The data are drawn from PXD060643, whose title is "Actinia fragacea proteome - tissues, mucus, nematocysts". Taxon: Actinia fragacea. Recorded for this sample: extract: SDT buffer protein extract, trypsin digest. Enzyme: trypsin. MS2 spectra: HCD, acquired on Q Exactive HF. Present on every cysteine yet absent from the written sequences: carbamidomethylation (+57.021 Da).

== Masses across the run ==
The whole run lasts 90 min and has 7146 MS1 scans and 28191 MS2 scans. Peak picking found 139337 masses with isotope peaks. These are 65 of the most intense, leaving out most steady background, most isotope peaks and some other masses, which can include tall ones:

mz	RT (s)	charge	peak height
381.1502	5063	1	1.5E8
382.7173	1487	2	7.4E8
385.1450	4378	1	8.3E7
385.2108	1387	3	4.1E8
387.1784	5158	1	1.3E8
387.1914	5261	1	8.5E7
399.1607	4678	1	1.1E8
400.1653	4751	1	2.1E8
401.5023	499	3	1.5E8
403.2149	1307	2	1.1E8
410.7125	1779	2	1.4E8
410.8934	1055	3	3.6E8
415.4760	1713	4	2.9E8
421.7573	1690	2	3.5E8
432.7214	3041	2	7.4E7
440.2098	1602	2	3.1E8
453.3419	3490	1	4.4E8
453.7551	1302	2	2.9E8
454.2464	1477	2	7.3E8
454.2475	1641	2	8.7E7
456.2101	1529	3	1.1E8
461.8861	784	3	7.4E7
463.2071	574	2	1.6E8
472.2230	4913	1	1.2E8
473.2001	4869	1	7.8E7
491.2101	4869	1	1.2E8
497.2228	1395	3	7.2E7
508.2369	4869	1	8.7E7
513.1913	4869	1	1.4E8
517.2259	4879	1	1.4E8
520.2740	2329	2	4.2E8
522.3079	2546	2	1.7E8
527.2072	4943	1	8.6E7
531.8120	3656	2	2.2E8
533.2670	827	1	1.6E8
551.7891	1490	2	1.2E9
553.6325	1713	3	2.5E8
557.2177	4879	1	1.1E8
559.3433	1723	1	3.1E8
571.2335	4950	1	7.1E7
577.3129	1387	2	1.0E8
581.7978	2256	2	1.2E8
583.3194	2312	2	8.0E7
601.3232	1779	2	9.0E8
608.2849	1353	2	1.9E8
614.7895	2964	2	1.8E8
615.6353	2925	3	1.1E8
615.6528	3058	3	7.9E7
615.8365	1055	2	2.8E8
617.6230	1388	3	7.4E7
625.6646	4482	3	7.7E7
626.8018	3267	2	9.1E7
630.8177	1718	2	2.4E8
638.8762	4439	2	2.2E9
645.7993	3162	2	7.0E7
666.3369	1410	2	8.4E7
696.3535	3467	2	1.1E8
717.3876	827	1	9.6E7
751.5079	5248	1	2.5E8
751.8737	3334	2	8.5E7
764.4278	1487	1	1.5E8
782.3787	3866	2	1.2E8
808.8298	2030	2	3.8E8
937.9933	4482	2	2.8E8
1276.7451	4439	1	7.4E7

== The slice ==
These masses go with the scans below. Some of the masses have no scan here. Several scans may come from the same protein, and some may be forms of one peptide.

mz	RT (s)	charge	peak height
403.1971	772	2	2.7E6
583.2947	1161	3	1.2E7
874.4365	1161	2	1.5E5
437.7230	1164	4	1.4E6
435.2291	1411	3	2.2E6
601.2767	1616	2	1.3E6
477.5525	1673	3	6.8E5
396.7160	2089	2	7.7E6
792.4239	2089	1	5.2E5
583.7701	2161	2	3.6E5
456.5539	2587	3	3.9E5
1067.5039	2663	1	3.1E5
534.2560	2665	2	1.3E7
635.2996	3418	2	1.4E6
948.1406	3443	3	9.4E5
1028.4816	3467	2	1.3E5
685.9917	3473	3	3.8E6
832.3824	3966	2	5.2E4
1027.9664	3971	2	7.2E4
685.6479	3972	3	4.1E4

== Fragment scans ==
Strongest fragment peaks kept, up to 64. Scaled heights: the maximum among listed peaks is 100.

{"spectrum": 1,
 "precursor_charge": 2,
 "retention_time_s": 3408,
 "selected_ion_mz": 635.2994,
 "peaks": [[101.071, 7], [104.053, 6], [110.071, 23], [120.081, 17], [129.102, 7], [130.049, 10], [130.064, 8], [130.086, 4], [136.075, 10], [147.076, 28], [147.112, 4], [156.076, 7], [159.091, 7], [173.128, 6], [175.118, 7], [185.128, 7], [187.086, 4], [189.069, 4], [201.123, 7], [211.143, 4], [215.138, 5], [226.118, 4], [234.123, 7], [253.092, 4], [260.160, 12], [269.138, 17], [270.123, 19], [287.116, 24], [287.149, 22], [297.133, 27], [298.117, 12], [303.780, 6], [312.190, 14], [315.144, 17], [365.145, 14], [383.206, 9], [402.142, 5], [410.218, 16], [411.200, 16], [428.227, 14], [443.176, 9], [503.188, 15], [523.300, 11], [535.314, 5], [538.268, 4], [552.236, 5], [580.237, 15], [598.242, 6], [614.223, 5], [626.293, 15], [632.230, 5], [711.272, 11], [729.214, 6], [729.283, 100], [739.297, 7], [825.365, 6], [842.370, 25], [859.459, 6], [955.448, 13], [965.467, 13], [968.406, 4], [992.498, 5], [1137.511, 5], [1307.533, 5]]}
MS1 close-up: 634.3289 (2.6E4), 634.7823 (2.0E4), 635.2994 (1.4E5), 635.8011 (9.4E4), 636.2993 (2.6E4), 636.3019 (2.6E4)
Ions assigned:
287.116,y2
402.142,y3
503.188,y4
632.230,y5
729.283,y6
365.145,y6^2
842.370,y7
955.448,y8
315.144,b2
428.227,b3
614.223,y5-H2O
711.272,y6-H2O
297.133,b2-H2O
298.117,b2-NH3
410.218,b3-H2O
411.200,b3-NH3
523.300,b4-H2O
965.467,b8-H2O
101.071,a1
287.149,a2
626.293,prec-H2O^2
211.143,internal LP
253.092,internal DH
443.176,internal PETD
580.237,internal PETDH
104.053,immonium M
110.071,immonium H
159.091,immonium W
ID: QWILPETDHM
Match confidence: very strong, 99%
From: Reticulocalbin-3 (LOC116294961, A0A6P8HQ76, Actinia tenebrosa)

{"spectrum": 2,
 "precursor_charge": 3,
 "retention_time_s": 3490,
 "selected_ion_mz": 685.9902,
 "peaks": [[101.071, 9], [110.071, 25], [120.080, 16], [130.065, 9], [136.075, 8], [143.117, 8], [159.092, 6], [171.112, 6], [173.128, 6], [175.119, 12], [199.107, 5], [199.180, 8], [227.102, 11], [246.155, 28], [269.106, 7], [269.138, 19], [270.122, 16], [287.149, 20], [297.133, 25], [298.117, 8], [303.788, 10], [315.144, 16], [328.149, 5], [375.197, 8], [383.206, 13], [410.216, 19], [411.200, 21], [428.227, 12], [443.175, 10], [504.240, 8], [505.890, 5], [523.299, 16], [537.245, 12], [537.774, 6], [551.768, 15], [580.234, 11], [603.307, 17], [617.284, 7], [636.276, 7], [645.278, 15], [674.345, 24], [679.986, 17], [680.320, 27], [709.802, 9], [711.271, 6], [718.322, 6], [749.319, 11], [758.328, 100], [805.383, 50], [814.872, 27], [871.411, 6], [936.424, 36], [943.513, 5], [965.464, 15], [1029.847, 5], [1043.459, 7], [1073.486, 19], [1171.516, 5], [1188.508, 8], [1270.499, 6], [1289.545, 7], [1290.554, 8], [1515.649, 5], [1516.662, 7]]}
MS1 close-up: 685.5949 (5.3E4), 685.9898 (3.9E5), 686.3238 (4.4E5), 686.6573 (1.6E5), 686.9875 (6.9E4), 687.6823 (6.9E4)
Relative to scan 1, the neutral mass is about 786.36 Da heavier. Shared peaks include scan 1's b2 and b3. Shifted by that mass, divided by the ion's charge: that scan's y2 to 1073.486 (y9 here), y3 to 1188.508 (y10 here), y4 to 1289.545 (y11 here), y6 to 1515.649 (y13 here), y6^2 to 758.328 (y13^2 here).
Ions assigned:
175.119,y1
246.155,y2
375.197,y3
504.240,y4
603.307,y5
674.345,y6
805.383,y7
936.424,y8
1073.486,y9
537.245,y9^2
1188.508,y10
1289.545,y11
645.278,y11^2
709.802,y12^2
1515.649,y13
758.328,y13^2
814.872,y14^2
871.411,y15^2
315.144,b2
428.227,b3
636.276,y11-H2O^2
749.319,y13-H2O^2
297.133,b2-H2O
298.117,b2-NH3
410.216,b3-H2O
411.200,b3-NH3
523.299,b4-H2O
965.464,b8-H2O
551.768,b9-H2O^2
617.284,b10-H2O^2
718.322,b12-H2O^2
101.071,a1
287.149,a2
679.986,prec-H2O^3
680.320,prec-NH3^3
143.117,internal AV-CO
171.112,internal AV
199.107,internal PE-CO
227.102,internal PE
269.106,internal HM
328.149,internal PET
443.175,internal PETD
580.234,internal PETDH
711.271,internal PETDHM
110.071,immonium H
159.092,immonium W
1290.554,y11 M+1
1516.662,y13 M+1
ID: QWILPETDHMMAVEEAR
Match confidence: very strong, 99%
From: Reticulocalbin-3 (LOC116294961, A0A6P8HQ76, Actinia tenebrosa)

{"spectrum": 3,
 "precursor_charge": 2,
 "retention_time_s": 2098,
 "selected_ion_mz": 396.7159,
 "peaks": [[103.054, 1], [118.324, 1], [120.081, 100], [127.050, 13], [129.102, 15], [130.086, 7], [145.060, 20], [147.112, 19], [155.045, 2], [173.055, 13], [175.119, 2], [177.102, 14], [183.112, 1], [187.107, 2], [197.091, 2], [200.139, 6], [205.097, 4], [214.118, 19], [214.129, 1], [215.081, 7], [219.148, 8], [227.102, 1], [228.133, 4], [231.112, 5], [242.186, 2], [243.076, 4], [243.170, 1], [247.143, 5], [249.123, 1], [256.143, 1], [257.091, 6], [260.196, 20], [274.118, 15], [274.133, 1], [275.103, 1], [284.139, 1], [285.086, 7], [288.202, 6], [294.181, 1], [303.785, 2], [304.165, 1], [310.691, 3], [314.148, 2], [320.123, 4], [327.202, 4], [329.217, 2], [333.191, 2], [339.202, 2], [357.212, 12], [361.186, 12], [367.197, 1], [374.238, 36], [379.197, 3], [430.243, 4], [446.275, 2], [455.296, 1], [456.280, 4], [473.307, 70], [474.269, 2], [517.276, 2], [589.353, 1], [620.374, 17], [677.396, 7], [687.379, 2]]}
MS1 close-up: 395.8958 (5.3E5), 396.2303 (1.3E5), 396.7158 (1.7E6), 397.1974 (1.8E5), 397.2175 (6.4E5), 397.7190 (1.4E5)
Ions assigned:
147.112,y1
260.196,y2
374.238,y3
473.307,y4
620.374,y5
310.691,y5^2
677.396,y6
339.202,y6^2
173.055,b2
320.123,b3
129.102,y1-H2O
130.086,y1-NH3
242.186,y2-H2O
243.170,y2-NH3
357.212,y3-NH3
455.296,y4-H2O
456.280,y4-NH3
155.045,b2-H2O
145.060,a2
177.102,internal GF-CO
200.139,internal NL-CO
205.097,internal GF
214.118,internal VN
219.148,internal FV-CO
228.133,internal NL
247.143,internal FV
304.165,internal GFV
327.202,internal VNL
361.186,internal FVN
474.269,internal FVNL
120.081,immonium F
ID: DGFVNLK
Match confidence: very strong, 99%
From: Reticulocalbin-3 (LOC116294961, A0A6P8HQ76, Actinia tenebrosa)

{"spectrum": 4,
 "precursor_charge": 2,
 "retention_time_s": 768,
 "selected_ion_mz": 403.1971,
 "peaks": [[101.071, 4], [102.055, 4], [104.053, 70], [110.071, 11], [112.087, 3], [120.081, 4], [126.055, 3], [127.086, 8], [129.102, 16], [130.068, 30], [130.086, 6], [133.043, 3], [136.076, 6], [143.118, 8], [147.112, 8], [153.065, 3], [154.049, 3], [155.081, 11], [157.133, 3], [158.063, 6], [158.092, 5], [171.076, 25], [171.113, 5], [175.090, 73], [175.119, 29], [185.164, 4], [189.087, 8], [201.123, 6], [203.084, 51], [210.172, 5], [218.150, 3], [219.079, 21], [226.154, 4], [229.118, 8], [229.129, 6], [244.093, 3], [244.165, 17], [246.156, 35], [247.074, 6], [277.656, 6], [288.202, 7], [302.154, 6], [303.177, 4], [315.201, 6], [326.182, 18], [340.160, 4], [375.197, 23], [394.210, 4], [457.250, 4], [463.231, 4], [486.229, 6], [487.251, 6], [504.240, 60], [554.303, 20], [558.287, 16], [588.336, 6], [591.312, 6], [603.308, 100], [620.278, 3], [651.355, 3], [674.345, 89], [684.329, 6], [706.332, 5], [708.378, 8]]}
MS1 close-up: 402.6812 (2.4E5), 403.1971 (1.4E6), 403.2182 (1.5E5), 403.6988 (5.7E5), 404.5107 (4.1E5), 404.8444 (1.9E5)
Against scan 2, this peptide measures about 1250.57 Da lighter. Shared peaks include scan 2's y1, y2, y3, y4, y5 and y6.
Ions assigned:
175.119,y1
246.156,y2
375.197,y3
504.240,y4
603.308,y5
674.345,y6
203.084,b2
302.154,b3
158.092,y1-NH3
229.129,y2-NH3
486.229,y4-H2O
175.090,a2
143.118,internal AV-CO
171.113,internal AV
201.123,internal VE-CO
229.118,internal VE
102.055,immonium E
104.053,immonium M
112.087,immonium R-NH3
ID: MAVEEAR
Match confidence: very strong, 99%
From: Reticulocalbin-3 (LOC116294961, A0A6P8HQ76, Actinia tenebrosa)

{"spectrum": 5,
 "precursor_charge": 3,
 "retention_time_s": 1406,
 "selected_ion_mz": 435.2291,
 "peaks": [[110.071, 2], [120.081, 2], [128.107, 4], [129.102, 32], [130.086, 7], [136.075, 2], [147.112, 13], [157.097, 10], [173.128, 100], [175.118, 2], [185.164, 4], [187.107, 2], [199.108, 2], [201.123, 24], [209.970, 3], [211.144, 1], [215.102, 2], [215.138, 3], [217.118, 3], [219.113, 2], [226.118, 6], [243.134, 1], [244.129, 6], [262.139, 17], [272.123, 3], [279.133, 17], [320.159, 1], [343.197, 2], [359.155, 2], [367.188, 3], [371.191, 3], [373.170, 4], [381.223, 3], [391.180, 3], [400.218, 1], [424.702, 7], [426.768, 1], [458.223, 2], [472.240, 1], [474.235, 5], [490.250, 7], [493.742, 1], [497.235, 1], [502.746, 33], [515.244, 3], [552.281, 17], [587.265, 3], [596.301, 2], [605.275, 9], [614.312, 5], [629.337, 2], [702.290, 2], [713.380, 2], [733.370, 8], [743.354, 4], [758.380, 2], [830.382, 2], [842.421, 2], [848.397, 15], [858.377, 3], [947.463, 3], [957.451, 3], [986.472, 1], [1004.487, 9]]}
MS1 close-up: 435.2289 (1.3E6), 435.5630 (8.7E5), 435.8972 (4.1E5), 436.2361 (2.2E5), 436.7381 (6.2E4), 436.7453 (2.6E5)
Ions assigned:
147.112,y1
262.139,y2
391.180,y3
490.250,y4
605.275,y5
733.370,y6
367.188,y6^2
848.397,y7
424.702,y7^2
947.463,y8
474.235,y8^2
1004.487,y9
502.746,y9^2
552.281,y10^2
201.123,b2
129.102,y1-H2O
130.086,y1-NH3
244.129,y2-H2O
373.170,y3-H2O
472.240,y4-H2O
587.265,y5-H2O
830.382,y7-H2O
986.472,y9-H2O
493.742,y9-H2O^2
173.128,a2
157.097,internal VG
187.107,internal VD-CO
215.102,internal VD
272.123,internal GVD
343.197,internal VDK
359.155,internal DKD
371.191,internal VGVD
400.218,internal GVDK
458.223,internal VDKD
ID: SLVGVDKDVEDK
Match confidence: very strong, 99%
From: Reticulocalbin-3 (LOC116294961, A0A6P8HQ76, Actinia tenebrosa)

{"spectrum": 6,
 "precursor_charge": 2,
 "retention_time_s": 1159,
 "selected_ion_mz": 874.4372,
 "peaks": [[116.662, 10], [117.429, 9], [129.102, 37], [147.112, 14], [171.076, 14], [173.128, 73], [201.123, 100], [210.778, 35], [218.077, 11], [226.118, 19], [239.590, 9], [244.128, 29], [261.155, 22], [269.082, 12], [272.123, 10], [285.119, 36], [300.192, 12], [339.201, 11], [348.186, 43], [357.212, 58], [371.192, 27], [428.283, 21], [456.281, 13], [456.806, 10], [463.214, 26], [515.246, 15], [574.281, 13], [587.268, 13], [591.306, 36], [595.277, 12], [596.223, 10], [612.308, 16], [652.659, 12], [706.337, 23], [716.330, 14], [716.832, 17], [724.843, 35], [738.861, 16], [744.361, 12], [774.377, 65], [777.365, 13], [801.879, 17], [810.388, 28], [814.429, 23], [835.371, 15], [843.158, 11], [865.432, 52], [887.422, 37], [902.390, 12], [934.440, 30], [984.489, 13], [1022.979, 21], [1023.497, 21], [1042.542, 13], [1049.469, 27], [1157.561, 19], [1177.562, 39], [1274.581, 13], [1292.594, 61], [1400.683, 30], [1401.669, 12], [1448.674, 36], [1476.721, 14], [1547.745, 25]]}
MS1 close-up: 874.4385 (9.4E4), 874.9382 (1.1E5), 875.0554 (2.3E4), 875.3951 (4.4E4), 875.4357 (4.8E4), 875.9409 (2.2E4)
Compared with scan 5, this peptide measures about 444.19 Da heavier. Recurring here: scan 5's b2 and y1. Moved by the same mass: scan 5's y2 to 706.337 (y6 here), y3 to 835.371 (y7 here), y4 to 934.440 (y8 here), y5 to 1049.469 (y9 here), y6 to 1177.562 (y10 here).
Ions assigned:
147.112,y1
261.155,y2
348.186,y3
463.214,y4
591.306,y5
706.337,y6
835.371,y7
934.440,y8
1049.469,y9
1177.562,y10
1292.594,y11
1448.674,y13
724.843,y13^2
1547.745,y14
774.377,y14^2
201.123,b2
300.192,b3
357.212,b4
456.281,b5
814.429,b8
1042.542,b10
1157.561,b11
1400.683,b13
744.361,b14^2
129.102,y1-H2O
244.128,y2-NH3
574.281,y5-NH3
1274.581,y11-H2O
716.330,y13-NH3^2
339.201,b4-H2O
173.128,a2
428.283,a5
865.432,prec-H2O^2
272.123,internal GVD
371.192,internal VGVD
716.832,y13-NH3^2 M+1
ID: SLVGVDKDVEDKDSNK
Match confidence: very strong, 99%
From: Reticulocalbin-3 (LOC116294961, A0A6P8HQ76, Actinia tenebrosa)

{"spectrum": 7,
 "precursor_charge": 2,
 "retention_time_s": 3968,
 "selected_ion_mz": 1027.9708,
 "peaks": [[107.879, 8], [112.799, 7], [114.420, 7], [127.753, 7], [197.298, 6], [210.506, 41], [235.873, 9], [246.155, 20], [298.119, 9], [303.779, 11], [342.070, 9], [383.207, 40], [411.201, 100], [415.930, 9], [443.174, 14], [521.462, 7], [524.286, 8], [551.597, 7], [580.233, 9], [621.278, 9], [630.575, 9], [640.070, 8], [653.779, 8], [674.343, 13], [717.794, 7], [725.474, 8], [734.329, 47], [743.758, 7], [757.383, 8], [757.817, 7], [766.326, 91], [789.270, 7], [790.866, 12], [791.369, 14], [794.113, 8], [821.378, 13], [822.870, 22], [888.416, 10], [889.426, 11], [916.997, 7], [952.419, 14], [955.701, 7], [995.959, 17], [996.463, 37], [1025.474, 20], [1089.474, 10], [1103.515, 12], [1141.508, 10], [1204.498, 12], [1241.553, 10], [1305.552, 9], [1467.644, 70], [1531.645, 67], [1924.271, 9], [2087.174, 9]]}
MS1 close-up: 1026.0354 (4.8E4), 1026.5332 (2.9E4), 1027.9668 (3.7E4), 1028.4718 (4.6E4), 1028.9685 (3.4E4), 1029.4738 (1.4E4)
Ions assigned:
246.155,y2
674.343,y6
821.378,y7
952.419,y8
1089.474,y9
1204.498,y10
1305.552,y11
717.794,y12^2
1531.645,y13
766.326,y13^2
822.870,y14^2
298.119,b2
411.201,b3
524.286,b4
1103.515,b9
757.383,y7-CH4SO
888.416,y8-CH4SO
1025.474,y9-CH4SO
1241.553,y11-CH4SO
1467.644,y13-CH4SO
734.329,y13-CH4SO^2
757.817,y13-NH3^2
790.866,y14-CH4SO^2
383.207,a3
443.174,internal PETD
580.233,internal PETDH
791.369,y14-CH4SO^2 M+1
889.426,y8-CH4SO M+1
ID: [Gln->pyro-Glu]-QWILPETDHMM[Oxidation]AVEEAR
Match confidence: very strong, 98%
From: Reticulocalbin-3 (LOC116294961, A0A6P8HQ76, Actinia tenebrosa)

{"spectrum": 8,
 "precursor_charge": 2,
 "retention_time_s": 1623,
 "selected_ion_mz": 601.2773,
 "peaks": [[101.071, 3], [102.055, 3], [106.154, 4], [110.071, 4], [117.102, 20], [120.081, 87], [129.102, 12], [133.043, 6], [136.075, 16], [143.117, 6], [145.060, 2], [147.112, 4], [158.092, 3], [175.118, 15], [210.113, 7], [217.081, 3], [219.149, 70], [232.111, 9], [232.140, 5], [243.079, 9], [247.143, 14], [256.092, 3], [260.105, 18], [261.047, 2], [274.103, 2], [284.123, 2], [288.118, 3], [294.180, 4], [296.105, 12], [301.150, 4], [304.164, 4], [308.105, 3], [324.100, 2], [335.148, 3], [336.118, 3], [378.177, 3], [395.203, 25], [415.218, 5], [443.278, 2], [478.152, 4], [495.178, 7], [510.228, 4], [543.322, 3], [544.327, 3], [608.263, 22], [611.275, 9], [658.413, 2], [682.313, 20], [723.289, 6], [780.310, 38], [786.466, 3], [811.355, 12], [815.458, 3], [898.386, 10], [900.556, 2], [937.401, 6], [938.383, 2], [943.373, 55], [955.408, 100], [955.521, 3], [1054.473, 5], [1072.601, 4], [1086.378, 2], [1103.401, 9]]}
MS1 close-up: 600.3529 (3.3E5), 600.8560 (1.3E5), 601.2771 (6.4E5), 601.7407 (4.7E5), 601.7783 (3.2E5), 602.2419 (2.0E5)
Ions assigned:
175.118,y1
232.140,y2
395.203,y3
510.228,y4
611.275,y5
682.313,y6
811.355,y7
898.386,y8
955.408,y9
1054.473,y10
247.143,b2
304.164,b3
158.092,y1-NH3
378.177,y3-NH3
937.401,y9-H2O
938.383,y9-NH3
219.149,a2
145.060,internal GS
217.081,internal SE
256.092,internal GSE-H2O
274.103,internal GSE
288.118,internal SEA
336.118,internal DYG
102.055,immonium E
120.081,immonium F
136.075,immonium Y
ID: FVGSEATDYGR
Match confidence: very strong, 99%
From: Reticulocalbin-3 (LOC116294961, A0A6P8HQ76, Actinia tenebrosa)

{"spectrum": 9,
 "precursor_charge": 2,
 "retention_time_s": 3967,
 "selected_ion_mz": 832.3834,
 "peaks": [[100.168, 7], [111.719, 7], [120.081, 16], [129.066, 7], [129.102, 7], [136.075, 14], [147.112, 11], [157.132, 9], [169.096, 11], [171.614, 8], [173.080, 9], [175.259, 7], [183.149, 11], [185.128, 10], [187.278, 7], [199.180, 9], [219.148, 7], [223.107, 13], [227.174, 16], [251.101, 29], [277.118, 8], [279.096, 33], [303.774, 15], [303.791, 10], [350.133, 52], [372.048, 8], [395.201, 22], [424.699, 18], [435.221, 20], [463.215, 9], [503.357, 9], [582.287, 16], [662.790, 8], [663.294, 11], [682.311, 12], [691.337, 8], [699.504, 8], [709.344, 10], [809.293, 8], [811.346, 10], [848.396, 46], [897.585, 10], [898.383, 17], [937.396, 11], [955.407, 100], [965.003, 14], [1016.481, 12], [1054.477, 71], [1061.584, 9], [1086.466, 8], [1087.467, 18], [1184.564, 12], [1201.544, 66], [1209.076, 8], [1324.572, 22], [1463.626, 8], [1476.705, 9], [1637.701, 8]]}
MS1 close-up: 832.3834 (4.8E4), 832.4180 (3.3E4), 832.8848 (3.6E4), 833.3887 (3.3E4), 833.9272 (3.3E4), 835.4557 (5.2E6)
Relative to scan 8, the neutral mass is about 462.21 Da heavier. The peaks in common include scan 8's y3, y6, y7, y8, y9 and y10. Shifted by that mass: that scan's b2 to 709.344 (b6 here).
Ions assigned:
395.201,y3
682.311,y6
811.346,y7
898.383,y8
955.407,y9
1054.477,y10
1201.544,y11
279.096,b2
350.133,b3
463.215,b4
709.344,b6
937.396,y9-H2O
691.337,b6-H2O
251.101,a2
435.221,a4
157.132,internal AL-CO
185.128,internal AL
120.081,immonium F
136.075,immonium Y
ID: N[Deamidated]YALFVGSEATDYGR
Match confidence: very strong, 98%
From: Reticulocalbin-3 (LOC116294961, A0A6P8HQ76, Actinia tenebrosa)

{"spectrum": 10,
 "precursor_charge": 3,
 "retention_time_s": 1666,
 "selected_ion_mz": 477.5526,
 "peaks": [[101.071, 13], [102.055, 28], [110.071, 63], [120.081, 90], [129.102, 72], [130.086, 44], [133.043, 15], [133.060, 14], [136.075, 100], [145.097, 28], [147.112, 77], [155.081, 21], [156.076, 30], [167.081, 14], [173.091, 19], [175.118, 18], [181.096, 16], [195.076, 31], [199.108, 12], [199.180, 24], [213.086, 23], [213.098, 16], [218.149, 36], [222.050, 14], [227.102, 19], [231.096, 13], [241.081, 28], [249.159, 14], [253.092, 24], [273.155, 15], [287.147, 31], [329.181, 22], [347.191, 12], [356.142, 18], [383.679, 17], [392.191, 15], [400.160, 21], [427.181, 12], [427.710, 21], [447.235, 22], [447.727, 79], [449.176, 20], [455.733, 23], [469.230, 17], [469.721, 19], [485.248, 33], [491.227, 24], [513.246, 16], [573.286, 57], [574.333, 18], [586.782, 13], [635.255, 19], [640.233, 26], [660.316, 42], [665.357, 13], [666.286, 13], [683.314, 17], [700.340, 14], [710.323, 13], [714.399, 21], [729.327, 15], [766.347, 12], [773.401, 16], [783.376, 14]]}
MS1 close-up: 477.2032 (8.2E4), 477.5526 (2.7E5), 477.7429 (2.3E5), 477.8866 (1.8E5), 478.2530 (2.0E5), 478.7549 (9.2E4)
Ions assigned:
147.112,y1
218.149,y2
347.191,y3
573.286,y5
287.147,y5^2
660.316,y6
773.401,y7
455.733,y8^2
513.246,y9^2
586.782,y10^2
129.102,y1-H2O
130.086,y1-NH3
329.181,y3-H2O
241.081,b2-H2O
640.233,b5-H2O
102.055,a1
231.096,a2
356.142,internal PEE
400.160,internal FDH
427.181,internal PEEA
110.071,immonium H
120.081,immonium F
ID: EEFDHLSPEEAK
Match confidence: very strong, 99%
From: Reticulocalbin-3 (LOC116294961, A0A6P8HQ76, Actinia tenebrosa)

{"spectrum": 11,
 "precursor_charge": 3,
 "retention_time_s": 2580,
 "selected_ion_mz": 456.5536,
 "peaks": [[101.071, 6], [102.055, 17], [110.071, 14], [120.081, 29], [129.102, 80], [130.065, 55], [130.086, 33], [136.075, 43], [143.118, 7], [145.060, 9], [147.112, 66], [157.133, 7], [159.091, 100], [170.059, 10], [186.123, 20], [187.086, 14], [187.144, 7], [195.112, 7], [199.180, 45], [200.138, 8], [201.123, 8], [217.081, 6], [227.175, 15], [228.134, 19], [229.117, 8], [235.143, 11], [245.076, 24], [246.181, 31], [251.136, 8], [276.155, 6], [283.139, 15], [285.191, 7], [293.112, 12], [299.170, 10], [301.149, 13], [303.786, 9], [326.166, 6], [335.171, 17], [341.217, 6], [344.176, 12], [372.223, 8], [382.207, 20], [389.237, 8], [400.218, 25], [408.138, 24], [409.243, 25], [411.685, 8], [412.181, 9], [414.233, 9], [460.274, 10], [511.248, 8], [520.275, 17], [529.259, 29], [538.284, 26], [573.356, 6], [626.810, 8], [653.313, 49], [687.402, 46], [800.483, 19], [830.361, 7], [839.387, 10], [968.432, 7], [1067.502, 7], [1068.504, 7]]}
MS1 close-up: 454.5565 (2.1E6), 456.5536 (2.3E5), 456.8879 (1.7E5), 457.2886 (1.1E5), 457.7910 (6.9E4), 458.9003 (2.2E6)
Ions assigned:
147.112,y1
246.181,y2
409.243,y3
538.284,y4
653.313,y5
839.387,y6
968.432,y7
1067.502,y8
626.810,y10^2
301.149,b3
400.218,b4
529.259,b5
830.361,b7
129.102,y1-H2O
130.086,y1-NH3
520.275,y4-H2O
411.685,y6-NH3^2
283.139,b3-H2O
382.207,b4-H2O
511.248,b5-H2O
145.060,a2
372.223,a4
186.123,internal GK
201.123,internal VE-CO
217.081,internal DE-CO
229.117,internal VE
245.076,internal DE
285.191,internal GKV
293.112,internal EY
408.138,internal DEY
414.233,internal GKVE
102.055,immonium E
136.075,immonium Y
159.091,immonium W
1068.504,y8 M+1
ID: N[Deamidated]GKVEWDEYVK
Match confidence: very strong, 99%
From: Reticulocalbin-3 (LOC116294961, A0A6P8HQ76, Actinia tenebrosa)

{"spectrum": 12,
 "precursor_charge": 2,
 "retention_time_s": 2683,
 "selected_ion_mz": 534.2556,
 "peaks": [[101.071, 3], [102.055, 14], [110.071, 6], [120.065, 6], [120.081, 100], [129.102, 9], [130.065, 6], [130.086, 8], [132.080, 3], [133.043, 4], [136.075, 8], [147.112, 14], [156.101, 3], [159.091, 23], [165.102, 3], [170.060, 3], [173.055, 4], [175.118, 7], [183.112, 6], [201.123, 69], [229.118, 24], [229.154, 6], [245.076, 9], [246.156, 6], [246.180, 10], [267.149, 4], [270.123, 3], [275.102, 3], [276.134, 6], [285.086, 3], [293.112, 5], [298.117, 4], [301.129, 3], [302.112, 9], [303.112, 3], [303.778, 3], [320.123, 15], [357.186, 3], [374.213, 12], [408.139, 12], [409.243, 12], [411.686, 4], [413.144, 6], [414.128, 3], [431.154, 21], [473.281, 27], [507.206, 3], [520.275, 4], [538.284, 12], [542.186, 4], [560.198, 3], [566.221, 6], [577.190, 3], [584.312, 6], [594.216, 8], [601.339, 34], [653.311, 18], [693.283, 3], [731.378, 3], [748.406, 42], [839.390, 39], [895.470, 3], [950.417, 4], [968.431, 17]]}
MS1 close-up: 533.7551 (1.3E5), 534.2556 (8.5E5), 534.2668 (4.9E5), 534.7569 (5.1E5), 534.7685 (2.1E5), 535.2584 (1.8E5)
Against scan 11, this peptide measures about 300.14 Da lighter. Shared peaks include that scan's y1, y2, y3, y4, y5, y6 and y7. Shifted by that mass: scan 11's b5 to 229.118 (b2 here).
Ions assigned:
147.112,y1
246.180,y2
409.243,y3
538.284,y4
653.311,y5
839.390,y6
968.431,y7
229.118,b2
129.102,y1-H2O
130.086,y1-NH3
229.154,y2-NH3
520.275,y4-H2O
411.686,y6-NH3^2
950.417,y7-H2O
201.123,a2
408.139,internal DEY
413.144,internal EWD-H2O
431.154,internal EWD
507.206,internal DEYV
560.198,internal EWDE
594.216,internal WDEY
102.055,immonium E
136.075,immonium Y
159.091,immonium W
ID: VEWDEYVK
Match confidence: very strong, 99%
From: Reticulocalbin-3 (LOC116294961, A0A6P8HQ76, Actinia tenebrosa)

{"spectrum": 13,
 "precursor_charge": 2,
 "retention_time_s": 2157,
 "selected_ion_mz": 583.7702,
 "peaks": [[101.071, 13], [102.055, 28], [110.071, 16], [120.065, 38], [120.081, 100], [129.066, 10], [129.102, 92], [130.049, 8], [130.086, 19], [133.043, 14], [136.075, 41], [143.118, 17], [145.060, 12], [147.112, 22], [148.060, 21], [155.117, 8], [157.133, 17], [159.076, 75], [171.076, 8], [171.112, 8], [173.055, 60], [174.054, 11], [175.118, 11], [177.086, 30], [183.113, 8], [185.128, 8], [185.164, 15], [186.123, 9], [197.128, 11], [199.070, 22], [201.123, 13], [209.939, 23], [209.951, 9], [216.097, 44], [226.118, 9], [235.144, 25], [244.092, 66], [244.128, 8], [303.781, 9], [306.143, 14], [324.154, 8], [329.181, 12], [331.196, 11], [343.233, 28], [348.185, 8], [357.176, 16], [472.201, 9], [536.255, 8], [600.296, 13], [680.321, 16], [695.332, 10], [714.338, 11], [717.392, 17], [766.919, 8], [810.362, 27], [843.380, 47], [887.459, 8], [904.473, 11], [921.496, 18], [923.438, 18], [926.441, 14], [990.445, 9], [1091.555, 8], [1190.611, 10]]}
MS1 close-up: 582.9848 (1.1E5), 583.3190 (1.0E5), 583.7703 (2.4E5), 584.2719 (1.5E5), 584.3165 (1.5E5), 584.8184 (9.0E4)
Ions assigned:
120.065,y1
177.086,y2
324.154,y3
695.332,y6
810.362,y7
923.438,y8
173.055,b2
244.092,b3
357.176,b4
472.201,b5
600.296,b6
714.338,b7
843.380,b8
990.445,b9
102.055,y1-H2O
159.076,y2-H2O
306.143,y3-H2O
145.060,a2
216.097,a3
329.181,a4
101.071,internal GA-CO
129.066,internal GA
157.133,internal AL-CO
185.128,internal AL
244.128,internal DK
120.081,immonium F
ID: DGALDKNEFGT
Match confidence: very strong, 99%
From: Reticulocalbin-3 (LOC116294961, A0A6P8HQ76, Actinia tenebrosa)

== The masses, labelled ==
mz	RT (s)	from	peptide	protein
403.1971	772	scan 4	MAVEEAR	Reticulocalbin-3 (A0A6P8HQ76)
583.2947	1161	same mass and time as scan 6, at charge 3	SLVGVDKDVEDKDSNK	Reticulocalbin-3 (A0A6P8HQ76)
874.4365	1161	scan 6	SLVGVDKDVEDKDSNK	Reticulocalbin-3 (A0A6P8HQ76)
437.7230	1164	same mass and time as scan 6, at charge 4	SLVGVDKDVEDKDSNK	Reticulocalbin-3 (A0A6P8HQ76)
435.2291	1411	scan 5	SLVGVDKDVEDK	Reticulocalbin-3 (A0A6P8HQ76)
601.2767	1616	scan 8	FVGSEATDYGR	Reticulocalbin-3 (A0A6P8HQ76)
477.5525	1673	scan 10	EEFDHLSPEEAK	Reticulocalbin-3 (A0A6P8HQ76)
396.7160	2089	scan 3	DGFVNLK	Reticulocalbin-3 (A0A6P8HQ76)
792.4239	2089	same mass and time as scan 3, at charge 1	DGFVNLK	Reticulocalbin-3 (A0A6P8HQ76)
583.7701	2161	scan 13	DGALDKNEFGT	Reticulocalbin-3 (A0A6P8HQ76)
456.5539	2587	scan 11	N[Deamidated]GKVEWDEYVK	Reticulocalbin-3 (A0A6P8HQ76)
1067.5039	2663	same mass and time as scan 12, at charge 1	VEWDEYVK	Reticulocalbin-3 (A0A6P8HQ76)
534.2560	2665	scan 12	VEWDEYVK	Reticulocalbin-3 (A0A6P8HQ76)
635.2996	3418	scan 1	QWILPETDHM	Reticulocalbin-3 (A0A6P8HQ76)
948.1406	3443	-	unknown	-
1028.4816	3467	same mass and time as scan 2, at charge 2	QWILPETDHMMAVEEAR	Reticulocalbin-3 (A0A6P8HQ76)
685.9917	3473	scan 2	QWILPETDHMMAVEEAR	Reticulocalbin-3 (A0A6P8HQ76)
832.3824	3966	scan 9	N[Deamidated]YALFVGSEATDYGR	Reticulocalbin-3 (A0A6P8HQ76)
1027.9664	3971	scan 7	[Gln->pyro-Glu]-QWILPETDHMM[Oxidation]AVEEAR	Reticulocalbin-3 (A0A6P8HQ76)
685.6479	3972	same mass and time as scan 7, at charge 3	[Gln->pyro-Glu]-QWILPETDHMM[Oxidation]AVEEAR	Reticulocalbin-3 (A0A6P8HQ76)

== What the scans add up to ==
- Scans 1, 2, 3, 4, 5, 6, 7, 8, 9, 10, 11, 12 and 13: 12 peptides of Reticulocalbin-3 (LOC116294961, A0A6P8HQ76, Actinia tenebrosa). These scans cover residues 60-71, 106-132, 164-174, 201-207, 251-267 and 289-303 of its 310 residues.